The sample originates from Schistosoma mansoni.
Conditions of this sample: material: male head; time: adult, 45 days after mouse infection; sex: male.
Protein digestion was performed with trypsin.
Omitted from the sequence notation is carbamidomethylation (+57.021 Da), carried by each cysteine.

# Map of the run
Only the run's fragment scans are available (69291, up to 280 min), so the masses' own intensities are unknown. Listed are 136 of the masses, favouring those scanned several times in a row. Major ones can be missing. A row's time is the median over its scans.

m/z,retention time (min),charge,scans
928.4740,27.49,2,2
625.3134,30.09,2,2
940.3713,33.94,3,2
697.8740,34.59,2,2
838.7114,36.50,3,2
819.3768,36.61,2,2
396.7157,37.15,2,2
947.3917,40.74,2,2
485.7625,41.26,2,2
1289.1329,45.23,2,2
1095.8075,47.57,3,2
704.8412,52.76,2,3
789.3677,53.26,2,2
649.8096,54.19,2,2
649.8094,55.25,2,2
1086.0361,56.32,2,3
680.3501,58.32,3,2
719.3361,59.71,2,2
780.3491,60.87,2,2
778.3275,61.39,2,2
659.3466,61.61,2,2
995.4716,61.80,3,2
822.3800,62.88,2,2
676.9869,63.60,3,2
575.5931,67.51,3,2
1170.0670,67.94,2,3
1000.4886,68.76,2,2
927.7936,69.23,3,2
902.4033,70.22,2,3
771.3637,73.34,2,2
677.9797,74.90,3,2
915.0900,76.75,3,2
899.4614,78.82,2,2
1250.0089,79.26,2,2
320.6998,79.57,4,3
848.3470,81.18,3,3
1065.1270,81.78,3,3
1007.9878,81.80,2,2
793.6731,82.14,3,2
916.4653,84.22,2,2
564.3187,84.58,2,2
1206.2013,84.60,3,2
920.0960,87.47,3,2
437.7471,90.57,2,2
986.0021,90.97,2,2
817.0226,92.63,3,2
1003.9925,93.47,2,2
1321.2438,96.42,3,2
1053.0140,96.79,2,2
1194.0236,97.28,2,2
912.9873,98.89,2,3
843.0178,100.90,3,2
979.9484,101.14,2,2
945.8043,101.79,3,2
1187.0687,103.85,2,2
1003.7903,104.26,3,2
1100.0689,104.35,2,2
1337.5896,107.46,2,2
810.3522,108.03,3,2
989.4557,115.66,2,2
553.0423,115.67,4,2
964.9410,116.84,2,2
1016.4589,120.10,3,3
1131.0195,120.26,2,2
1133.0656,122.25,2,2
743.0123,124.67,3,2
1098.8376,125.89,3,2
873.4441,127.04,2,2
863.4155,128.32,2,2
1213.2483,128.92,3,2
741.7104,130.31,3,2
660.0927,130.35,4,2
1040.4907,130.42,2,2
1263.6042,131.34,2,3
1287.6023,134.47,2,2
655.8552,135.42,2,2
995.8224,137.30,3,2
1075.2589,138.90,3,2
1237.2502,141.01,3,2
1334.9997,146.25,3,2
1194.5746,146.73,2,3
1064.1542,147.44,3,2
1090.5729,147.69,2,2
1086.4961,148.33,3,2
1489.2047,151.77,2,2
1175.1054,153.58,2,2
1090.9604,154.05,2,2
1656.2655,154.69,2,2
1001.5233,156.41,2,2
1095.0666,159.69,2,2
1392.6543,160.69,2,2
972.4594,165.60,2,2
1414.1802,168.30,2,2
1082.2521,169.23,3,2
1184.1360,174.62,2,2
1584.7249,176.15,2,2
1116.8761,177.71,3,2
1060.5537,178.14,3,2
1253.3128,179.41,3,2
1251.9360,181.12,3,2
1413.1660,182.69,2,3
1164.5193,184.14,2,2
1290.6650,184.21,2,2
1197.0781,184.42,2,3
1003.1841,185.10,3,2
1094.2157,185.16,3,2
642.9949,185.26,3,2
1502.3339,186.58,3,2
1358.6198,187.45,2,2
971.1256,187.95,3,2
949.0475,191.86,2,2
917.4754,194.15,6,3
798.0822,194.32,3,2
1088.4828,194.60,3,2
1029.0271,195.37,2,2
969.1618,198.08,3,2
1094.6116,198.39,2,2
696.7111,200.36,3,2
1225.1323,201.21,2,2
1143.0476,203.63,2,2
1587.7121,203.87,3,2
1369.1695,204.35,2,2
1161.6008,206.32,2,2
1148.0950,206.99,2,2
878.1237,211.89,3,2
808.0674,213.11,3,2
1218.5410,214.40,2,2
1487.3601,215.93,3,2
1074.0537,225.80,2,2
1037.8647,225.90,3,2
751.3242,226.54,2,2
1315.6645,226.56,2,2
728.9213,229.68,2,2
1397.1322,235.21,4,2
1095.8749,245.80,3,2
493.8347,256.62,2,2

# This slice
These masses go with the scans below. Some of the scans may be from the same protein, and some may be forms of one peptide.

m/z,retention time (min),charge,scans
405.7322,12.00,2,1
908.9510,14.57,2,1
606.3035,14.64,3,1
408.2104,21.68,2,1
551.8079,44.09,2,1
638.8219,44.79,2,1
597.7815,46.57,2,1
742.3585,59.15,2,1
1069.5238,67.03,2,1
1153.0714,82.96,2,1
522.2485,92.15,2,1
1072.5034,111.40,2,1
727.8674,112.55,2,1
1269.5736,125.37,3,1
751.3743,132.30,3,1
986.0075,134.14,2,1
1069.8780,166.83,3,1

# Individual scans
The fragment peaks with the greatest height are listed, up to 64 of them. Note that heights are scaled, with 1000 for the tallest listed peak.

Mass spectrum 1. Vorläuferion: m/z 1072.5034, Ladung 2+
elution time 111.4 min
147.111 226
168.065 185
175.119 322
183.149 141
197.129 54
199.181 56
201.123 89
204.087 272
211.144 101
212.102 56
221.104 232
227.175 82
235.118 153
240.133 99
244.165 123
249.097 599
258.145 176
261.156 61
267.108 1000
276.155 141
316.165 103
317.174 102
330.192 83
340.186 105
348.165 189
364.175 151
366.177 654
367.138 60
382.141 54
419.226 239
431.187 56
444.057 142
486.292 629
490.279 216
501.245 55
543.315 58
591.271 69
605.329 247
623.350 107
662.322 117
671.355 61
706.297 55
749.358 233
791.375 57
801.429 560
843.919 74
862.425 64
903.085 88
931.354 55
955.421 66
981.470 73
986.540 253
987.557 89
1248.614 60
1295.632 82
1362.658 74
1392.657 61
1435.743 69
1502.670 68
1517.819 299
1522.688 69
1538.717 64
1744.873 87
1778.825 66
Top hit: EHVFNDSNYDLWHPLEK isolated at M+1
Conf.: 85%
Could also be: none found
Matched peaks:
y1: 147.111
y2: 276.155
y4: 486.292
y5: 623.350
b2: 267.108
b3: 366.177
y2-18: 258.145
b2-18: 249.097
b3-18: 348.165
internal PLE: 340.186

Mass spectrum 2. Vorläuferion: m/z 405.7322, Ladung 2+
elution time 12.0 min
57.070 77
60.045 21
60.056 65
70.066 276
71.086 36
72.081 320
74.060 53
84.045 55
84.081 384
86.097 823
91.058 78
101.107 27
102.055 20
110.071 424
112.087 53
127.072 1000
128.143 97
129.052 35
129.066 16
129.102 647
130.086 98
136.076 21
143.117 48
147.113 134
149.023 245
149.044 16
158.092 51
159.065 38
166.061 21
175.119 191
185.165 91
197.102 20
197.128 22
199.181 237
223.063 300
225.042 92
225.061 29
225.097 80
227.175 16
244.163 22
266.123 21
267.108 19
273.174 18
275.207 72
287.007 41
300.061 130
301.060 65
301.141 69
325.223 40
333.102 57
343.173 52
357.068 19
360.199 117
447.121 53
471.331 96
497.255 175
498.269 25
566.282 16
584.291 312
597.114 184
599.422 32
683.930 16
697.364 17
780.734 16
Top hit: LISHGQR
Conf.: 98%
Could also be: none found
Matched peaks:
y1: 175.119
y3: 360.199
y4: 497.255
y5: 584.291
b2: 227.175
y1-17: 158.092
y3-17: 343.173
y5-18: 566.282
a2: 199.181
imm. S: 60.045
imm. Q-17: 84.045
imm. L/I: 86.097
imm. H: 110.071
imm. R-17: 112.087

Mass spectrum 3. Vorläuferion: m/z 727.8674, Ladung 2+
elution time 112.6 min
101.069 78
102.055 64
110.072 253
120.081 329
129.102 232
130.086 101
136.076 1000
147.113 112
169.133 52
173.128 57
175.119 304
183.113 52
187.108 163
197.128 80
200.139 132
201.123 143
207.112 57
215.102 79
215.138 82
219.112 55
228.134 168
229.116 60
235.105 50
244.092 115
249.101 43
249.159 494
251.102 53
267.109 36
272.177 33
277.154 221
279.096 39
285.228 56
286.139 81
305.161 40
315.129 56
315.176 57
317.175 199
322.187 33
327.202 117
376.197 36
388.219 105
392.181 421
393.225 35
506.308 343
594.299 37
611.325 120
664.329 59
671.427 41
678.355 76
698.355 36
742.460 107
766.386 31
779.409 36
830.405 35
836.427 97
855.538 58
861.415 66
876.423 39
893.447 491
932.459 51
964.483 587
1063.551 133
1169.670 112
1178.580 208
Top hit: YLDVAGGTGDIAFR
Conf.: 99%
Could also be: none found
Matched peaks:
y1: 175.119
y2: 322.187
y3: 393.225
y4: 506.308
y6: 678.355
y7: 779.409
y8: 836.427
y9: 893.447
y10: 964.483
y11: 1063.551
y12: 1178.580
b2: 277.154
b3: 392.181
y2-17: 305.161
y3-17: 376.197
y9-17: 876.423
a2: 249.159
internal DV-28: 187.108
internal LD-28: 201.123
internal DV: 215.102
internal AF: 219.112
internal VAG: 228.134
internal LD: 229.116
internal DVA: 286.139
imm. F: 120.081
imm. Y: 136.076

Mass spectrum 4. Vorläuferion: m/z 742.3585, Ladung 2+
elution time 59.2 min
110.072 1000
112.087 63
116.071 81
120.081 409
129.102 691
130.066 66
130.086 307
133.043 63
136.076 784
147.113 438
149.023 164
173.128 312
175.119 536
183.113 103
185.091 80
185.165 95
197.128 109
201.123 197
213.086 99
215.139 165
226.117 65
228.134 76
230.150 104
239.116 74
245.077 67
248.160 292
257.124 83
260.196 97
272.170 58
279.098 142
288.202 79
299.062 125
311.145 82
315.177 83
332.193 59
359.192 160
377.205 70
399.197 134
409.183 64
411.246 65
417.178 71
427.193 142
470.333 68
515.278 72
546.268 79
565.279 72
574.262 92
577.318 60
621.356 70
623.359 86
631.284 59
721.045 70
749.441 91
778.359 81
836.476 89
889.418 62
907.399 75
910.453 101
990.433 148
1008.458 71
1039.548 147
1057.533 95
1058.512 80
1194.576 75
Top hit: STTHFGFETVETK
Conf.: 99%
Could also be: none found
Matched peaks:
y1: 147.113
y2: 248.160
y3: 377.205
y5: 577.318
y8: 910.453
y9: 1057.533
y10: 1194.576
b4: 427.193
b5: 574.262
b6: 631.284
b7: 778.359
b8: 907.399
b9: 1008.458
y1-18: 129.102
y1-17: 130.086
y2-18: 230.150
y3-18: 359.192
b4-18: 409.183
b9-18: 990.433
a4: 399.197
a5: 546.268
imm. H: 110.072
imm. F: 120.081

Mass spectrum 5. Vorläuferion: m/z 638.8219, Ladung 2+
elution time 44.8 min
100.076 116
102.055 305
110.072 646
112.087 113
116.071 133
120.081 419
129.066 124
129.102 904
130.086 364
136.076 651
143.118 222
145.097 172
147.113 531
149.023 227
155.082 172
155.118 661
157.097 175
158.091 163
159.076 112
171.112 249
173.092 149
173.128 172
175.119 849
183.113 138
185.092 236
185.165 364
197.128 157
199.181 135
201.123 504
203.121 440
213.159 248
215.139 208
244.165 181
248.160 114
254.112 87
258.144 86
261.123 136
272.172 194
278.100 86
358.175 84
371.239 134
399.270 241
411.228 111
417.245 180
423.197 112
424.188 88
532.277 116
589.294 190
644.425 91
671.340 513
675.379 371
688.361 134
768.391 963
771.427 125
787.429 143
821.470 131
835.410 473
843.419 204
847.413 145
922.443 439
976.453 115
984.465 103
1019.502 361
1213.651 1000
Top hit: LGSPSCGGSISVR
Conf.: 99%
Could also be: none found
Matched peaks:
y1: 175.119
y7: 675.379
y8: 835.410
y9: 922.443
y10: 1019.502
b2: 171.112
b3: 258.144
y1-17: 158.091
a2: 143.118
imm. R-17: 112.087

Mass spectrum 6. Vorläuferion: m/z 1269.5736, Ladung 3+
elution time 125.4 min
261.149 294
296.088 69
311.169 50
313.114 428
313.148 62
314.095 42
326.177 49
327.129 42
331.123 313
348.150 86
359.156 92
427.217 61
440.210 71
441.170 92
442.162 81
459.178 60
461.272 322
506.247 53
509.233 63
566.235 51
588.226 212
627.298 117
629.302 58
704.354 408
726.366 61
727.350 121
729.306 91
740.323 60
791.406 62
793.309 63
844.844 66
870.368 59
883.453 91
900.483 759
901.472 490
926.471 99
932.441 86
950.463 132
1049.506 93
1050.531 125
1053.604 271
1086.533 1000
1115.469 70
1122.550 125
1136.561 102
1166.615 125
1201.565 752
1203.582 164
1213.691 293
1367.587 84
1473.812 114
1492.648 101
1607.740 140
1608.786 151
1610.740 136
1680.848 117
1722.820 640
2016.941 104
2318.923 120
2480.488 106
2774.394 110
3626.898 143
Top hit: none found

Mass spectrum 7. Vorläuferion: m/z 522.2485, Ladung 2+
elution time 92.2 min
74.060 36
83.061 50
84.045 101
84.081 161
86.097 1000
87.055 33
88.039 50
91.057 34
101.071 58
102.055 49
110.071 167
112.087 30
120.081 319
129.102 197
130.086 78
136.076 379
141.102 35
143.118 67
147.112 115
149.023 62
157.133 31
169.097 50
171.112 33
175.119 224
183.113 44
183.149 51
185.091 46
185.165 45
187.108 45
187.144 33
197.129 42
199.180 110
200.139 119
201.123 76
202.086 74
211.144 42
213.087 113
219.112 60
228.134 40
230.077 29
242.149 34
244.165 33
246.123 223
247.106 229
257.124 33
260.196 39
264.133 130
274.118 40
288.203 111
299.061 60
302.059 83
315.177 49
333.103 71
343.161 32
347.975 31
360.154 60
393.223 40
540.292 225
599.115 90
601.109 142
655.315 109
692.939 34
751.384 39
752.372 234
Top hit: QYPDFFAR
Conf.: 99%
Could also be: none found
Matched peaks:
y1: 175.119
y3: 393.223
y4: 540.292
y5: 655.315
y6: 752.372
b2-18: 274.118
a1: 101.071
a2: 264.133
internal PDF: 360.154
imm. Q-17: 84.045
imm. D: 88.039
imm. R-17: 112.087
imm. F: 120.081
imm. Y: 136.076

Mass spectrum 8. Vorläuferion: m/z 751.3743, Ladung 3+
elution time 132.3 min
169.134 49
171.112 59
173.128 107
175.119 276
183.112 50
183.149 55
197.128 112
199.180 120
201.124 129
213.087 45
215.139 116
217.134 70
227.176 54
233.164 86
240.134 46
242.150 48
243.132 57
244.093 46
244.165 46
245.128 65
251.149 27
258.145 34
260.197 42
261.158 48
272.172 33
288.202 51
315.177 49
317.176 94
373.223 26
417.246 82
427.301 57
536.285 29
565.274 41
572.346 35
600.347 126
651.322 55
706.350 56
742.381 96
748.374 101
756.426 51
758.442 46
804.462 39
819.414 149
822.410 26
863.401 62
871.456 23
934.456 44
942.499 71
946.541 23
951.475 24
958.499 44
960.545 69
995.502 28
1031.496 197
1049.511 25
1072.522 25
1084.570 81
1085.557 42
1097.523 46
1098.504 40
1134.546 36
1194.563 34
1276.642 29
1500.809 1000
Top hit: QIEAPFPFKYPDAPGGAAYGR
Conf.: 90%
Could also be: none found
Matched peaks:
y1: 175.119
y7: 651.322
y8: 748.374
y9: 819.414
y10: 934.456
y11: 1031.496
y12: 1194.563
b2: 242.150

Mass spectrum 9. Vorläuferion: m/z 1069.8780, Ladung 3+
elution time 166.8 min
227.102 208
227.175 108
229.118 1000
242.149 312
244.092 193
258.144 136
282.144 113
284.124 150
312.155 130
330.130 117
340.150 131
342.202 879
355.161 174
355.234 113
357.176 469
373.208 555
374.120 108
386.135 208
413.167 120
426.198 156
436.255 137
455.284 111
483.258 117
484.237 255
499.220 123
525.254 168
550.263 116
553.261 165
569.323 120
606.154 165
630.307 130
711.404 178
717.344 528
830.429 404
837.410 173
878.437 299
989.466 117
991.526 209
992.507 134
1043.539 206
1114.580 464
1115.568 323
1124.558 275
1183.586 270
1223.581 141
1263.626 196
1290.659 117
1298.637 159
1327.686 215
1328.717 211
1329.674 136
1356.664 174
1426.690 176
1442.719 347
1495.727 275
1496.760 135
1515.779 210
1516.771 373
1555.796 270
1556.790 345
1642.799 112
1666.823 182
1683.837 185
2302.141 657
Top hit: no confident match

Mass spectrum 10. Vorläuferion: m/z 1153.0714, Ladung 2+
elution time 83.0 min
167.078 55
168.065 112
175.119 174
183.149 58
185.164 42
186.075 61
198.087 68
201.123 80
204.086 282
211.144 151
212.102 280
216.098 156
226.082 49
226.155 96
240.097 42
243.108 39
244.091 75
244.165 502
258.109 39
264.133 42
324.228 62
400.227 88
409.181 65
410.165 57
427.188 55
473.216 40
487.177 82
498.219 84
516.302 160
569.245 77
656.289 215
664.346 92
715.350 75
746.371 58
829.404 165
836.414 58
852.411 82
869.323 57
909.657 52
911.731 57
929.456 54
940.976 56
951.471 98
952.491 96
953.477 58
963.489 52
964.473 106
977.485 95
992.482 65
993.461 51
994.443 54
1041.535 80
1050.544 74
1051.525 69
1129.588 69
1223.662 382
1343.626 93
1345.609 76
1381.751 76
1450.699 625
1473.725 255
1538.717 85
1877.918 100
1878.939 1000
Top hit: QSPNPPSSEASPVVVNEQDVPK
Conf.: 90%
Could also be: none found
Matched peaks:
y2: 244.165
y7: 829.404
y11: 1223.662
y18: 1878.939
b2: 216.098
y2-18: 226.155
b2-18: 198.087
b4-18: 409.181
b4-17: 410.165
internal NEQD: 487.177
internal PPSSE: 498.219

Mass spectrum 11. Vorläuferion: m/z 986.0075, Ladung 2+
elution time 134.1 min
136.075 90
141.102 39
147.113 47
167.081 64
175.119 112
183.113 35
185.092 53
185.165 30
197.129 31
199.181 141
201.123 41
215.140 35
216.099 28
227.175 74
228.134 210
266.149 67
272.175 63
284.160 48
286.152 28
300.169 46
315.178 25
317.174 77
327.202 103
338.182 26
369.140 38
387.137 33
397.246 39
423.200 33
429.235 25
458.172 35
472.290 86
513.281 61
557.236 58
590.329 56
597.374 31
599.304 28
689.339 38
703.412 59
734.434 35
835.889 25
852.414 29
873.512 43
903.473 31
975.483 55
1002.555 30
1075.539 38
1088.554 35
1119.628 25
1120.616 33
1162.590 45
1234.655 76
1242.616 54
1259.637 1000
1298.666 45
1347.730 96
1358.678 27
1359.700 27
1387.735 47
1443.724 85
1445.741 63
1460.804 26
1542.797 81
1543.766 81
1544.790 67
Top hit: LISDPSVPCEAVITSLNR
Conf.: 90%
Could also be: none found
Matched peaks:
y1: 175.119
y5: 590.329
y6: 703.412
y8: 873.512
y9: 1002.555
y10: 1162.590
y11: 1259.637
y13: 1445.741
y14: 1542.797
b2: 227.175
b4: 429.235
y11-17: 1242.616
a2: 199.181
internal PS-18: 167.081
internal IS-18: 183.113
internal PS: 185.092
internal VP: 197.129
internal IS: 201.123
internal IT: 215.140
internal LN: 228.134
internal PSV-18: 266.149
internal PSV: 284.160
internal PCEA: 458.172
internal PCEAV: 557.236

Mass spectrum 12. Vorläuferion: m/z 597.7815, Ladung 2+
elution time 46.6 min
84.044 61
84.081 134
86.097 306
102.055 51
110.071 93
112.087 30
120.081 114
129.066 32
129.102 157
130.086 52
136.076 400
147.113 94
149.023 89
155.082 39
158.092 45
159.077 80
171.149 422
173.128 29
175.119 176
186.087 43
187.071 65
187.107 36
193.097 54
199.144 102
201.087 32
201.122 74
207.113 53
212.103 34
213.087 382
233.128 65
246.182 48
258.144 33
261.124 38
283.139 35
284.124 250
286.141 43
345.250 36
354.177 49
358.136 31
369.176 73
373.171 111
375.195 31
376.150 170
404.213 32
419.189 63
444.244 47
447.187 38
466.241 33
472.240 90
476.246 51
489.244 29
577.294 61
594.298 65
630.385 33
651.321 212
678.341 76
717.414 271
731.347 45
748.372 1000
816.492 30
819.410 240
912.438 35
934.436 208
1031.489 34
Compared with scan 8, the neutral mass is about 1057.55 Da lighter. Recurring here: that scan's y1, y7, y8, y9, y10 and y11.
Top hit: YPDAPGGAAYGR
Conf.: 99%
Could also be: none found
Matched peaks:
y1: 175.119
y4: 466.241
y6: 594.298
y7: 651.321
y8: 748.372
y9: 819.410
y10: 934.436
y11: 1031.489
b2: 261.124
b3: 376.150
b4: 447.187
y1-17: 158.092
y8-17: 731.347
b3-18: 358.136
a2: 233.128
a4: 419.189
internal GA: 129.066
internal PG: 155.082
internal DA-28: 159.077
internal GGA: 186.087
internal DA: 187.071
internal PGG: 212.103
internal PD: 213.087
internal APGG: 283.139
internal PDA: 284.124
internal PGGAA: 354.177
imm. R-17: 112.087
imm. Y: 136.076

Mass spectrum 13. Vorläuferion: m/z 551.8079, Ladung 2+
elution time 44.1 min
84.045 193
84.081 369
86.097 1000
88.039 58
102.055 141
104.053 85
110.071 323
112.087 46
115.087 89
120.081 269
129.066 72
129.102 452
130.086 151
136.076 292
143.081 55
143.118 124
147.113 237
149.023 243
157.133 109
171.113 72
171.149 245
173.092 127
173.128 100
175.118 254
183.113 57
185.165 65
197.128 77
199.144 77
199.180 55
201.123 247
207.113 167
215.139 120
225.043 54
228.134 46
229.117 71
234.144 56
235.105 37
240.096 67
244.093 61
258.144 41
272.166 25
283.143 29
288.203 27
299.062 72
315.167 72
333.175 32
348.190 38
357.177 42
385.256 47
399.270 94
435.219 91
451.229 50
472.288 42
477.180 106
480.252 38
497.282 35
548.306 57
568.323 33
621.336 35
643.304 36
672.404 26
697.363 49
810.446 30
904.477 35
Top hit: VVENILSNSK
Conf.: 99%
Could also be: none found
Matched peaks:
y1: 147.113
y2: 234.144
y3: 348.190
y4: 435.219
y5: 548.306
y8: 904.477
b2: 199.144
y1-18: 129.102
y1-17: 130.086
a2: 171.149
internal LSN: 315.167
internal ENI: 357.177
imm. E-18: 84.045
imm. K-17: 84.081
imm. L/I: 86.097
imm. E: 102.055

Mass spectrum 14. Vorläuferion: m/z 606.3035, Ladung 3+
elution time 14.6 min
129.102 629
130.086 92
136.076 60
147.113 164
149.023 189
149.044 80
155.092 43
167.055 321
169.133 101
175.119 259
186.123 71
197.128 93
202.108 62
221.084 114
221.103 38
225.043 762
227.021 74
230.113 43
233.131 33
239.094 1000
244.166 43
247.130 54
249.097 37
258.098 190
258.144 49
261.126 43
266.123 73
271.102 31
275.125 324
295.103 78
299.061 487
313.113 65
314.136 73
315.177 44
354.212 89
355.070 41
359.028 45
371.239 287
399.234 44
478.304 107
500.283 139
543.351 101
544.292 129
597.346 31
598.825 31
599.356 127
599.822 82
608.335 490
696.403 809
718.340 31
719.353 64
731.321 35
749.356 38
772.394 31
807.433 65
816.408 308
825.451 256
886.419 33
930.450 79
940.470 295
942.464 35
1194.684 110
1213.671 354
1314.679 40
Top hit: HHTQSGTKDEPVEPVR
Conf.: 99%
Could also be: none found
Matched peaks:
y1: 175.119
y3: 371.239
y3^2: 186.123
y4: 500.283
y5: 599.356
y6: 696.403
y7: 825.451
y8: 940.470
b2: 275.125
y3-17: 354.212
y7-18: 807.433
b7-18: 731.321
a2: 247.130

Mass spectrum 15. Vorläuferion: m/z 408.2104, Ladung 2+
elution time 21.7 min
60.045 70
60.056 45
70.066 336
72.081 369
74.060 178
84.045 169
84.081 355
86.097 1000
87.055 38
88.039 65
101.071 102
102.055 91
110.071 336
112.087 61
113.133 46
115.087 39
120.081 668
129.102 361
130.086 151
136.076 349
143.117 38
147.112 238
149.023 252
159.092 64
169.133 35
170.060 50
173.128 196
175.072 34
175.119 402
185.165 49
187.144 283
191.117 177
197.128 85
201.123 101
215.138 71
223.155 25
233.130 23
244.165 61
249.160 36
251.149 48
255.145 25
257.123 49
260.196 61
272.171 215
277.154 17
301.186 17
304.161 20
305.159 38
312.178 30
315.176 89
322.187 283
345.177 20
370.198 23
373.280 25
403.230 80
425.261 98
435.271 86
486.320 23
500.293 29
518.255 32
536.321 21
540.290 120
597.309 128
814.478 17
Top hit: AFGDLHR
Conf.: 80%
Could also be: none found
Matched peaks:
y1: 175.119
y2: 312.178
y3: 425.261
y4: 540.290
y5: 597.309
a2: 191.117
imm. L/I: 86.097
imm. D: 88.039
imm. H: 110.071
imm. R-17: 112.087
imm. F: 120.081

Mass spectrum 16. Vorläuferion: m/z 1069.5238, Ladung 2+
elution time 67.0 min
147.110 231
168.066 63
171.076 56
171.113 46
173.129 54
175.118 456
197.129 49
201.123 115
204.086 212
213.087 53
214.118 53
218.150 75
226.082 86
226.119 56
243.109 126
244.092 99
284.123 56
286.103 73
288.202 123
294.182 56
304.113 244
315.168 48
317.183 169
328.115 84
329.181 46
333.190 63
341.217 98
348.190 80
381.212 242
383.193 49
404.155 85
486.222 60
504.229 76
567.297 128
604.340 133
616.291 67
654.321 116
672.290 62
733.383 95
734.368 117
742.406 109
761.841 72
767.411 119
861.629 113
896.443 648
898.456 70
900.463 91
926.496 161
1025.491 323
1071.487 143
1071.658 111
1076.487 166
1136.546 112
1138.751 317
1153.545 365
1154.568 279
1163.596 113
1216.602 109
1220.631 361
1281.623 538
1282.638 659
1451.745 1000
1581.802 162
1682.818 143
Top hit: VNQDTEGIKQEYETNLTR
Conf.: 99%
Could also be: none found
Matched peaks:
y1: 175.118
y5: 604.340
y6: 733.383
y7: 896.443
y8: 1025.491
y9: 1153.545
y12: 1451.745
b2: 214.118
internal TNL: 329.181

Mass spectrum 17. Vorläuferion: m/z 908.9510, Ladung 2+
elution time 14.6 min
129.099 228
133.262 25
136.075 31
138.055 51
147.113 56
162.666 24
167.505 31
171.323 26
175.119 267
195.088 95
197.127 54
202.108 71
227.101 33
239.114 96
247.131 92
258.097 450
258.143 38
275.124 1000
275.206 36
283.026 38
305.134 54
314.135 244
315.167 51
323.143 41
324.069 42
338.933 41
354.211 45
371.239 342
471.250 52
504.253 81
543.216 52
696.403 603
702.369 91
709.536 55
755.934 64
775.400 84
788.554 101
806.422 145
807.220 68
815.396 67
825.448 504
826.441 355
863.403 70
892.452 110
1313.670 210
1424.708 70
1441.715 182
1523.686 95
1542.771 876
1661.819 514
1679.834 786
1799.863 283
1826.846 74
The same neutral mass as scan 14, at another charge and at about the same time. The peaks in common include that scan's b2, y1, y3, y6 and y7.
Top hit: HHTQSGTKDEPVEPVR
Conf.: 99%
Could also be: none found
Matched peaks:
y1: 175.119
y3: 371.239
y6: 696.403
y7: 825.448
y12: 1313.670
y13: 1441.715
y14: 1542.771
y15: 1679.834
b2: 275.124
y3-17: 354.211
y13-17: 1424.708
y15-18: 1661.819
a2: 247.131
internal PV: 197.127
internal EP: 227.101
internal HT: 239.114

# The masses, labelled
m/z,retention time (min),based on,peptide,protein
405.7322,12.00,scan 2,LISHGQR,NADH dehydrogenase [ubiquinone] 1 beta subcomplex subunit 9 (G4VNA0)
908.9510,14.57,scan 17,HHTQSGTKDEPVEPVR,BRO1 domain-containing protein (G4V6A5)
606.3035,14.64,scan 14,HHTQSGTKDEPVEPVR,BRO1 domain-containing protein (G4V6A5)
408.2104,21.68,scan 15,AFGDLHR (uncertain),"Putative transforming acidic coiled-coil containing protein 1/2 (A0A3Q0KF23), if the peptide is right"
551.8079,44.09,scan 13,VVENILSNSK,BRO1 domain-containing protein (G4V6A5)
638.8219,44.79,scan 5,LGSPSCGGSISVR,3-phosphoinositide-dependent protein kinase 1 (A0A3Q0KJC8)
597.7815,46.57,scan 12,YPDAPGGAAYGR,NADH dehydrogenase [ubiquinone] 1 beta subcomplex subunit 9 (G4VNA0)
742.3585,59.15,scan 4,STTHFGFETVETK,"2-methoxy-6-polyprenyl-1,4-benzoquinol methylase, mitochondrial (A0A3Q0KD80)"
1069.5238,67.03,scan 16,VNQDTEGIKQEYETNLTR,Putative transforming acidic coiled-coil containing protein 1/2 (A0A3Q0KF23)
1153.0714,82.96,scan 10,QSPNPPSSEASPVVVNEQDVPK,Putative transforming acidic coiled-coil containing protein 1/2 (A0A3Q0KF23)
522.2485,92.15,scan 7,QYPDFFAR,NADH dehydrogenase [ubiquinone] 1 beta subcomplex subunit 9 (G4VNA0)
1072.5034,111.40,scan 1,EHVFNDSNYDLWHPLEK isolated at M+1,NADH dehydrogenase [ubiquinone] 1 beta subcomplex subunit 9 (G4VNA0)
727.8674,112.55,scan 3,YLDVAGGTGDIAFR,"2-methoxy-6-polyprenyl-1,4-benzoquinol methylase, mitochondrial (A0A3Q0KD80)"
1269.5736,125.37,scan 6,not assigned,-
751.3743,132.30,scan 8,QIEAPFPFKYPDAPGGAAYGR,NADH dehydrogenase [ubiquinone] 1 beta subcomplex subunit 9 (G4VNA0)
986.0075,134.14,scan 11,LISDPSVPCEAVITSLNR,BRO1 domain-containing protein (G4V6A5)
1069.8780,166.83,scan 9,not assigned,-

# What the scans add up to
- Scans 1, 2, 7, 8 and 12: 5 peptides of NADH dehydrogenase [ubiquinone] 1 beta subcomplex subunit 9 (G4VNA0). These scans cover residues 14-20, 78-115 and 117-124 of its 148 residues.
- Scans 3 and 4: 2 peptides of 2-methoxy-6-polyprenyl-1,4-benzoquinol methylase, mitochondrial (A0A3Q0KD80). These scans cover residues 9-21 and 69-82 of its 269 residues.
- Scans 10 and 16: 2 peptides of Putative transforming acidic coiled-coil containing protein 1/2 (A0A3Q0KF23). These scans cover residues 97-118 and 379-396 of its 440 residues. Scan 15 may belong here too.
- Scans 11, 13, 14 and 17: 3 peptides of BRO1 domain-containing protein (G4V6A5). These scans cover residues 46-63, 378-387 and 391-406 of its 426 residues.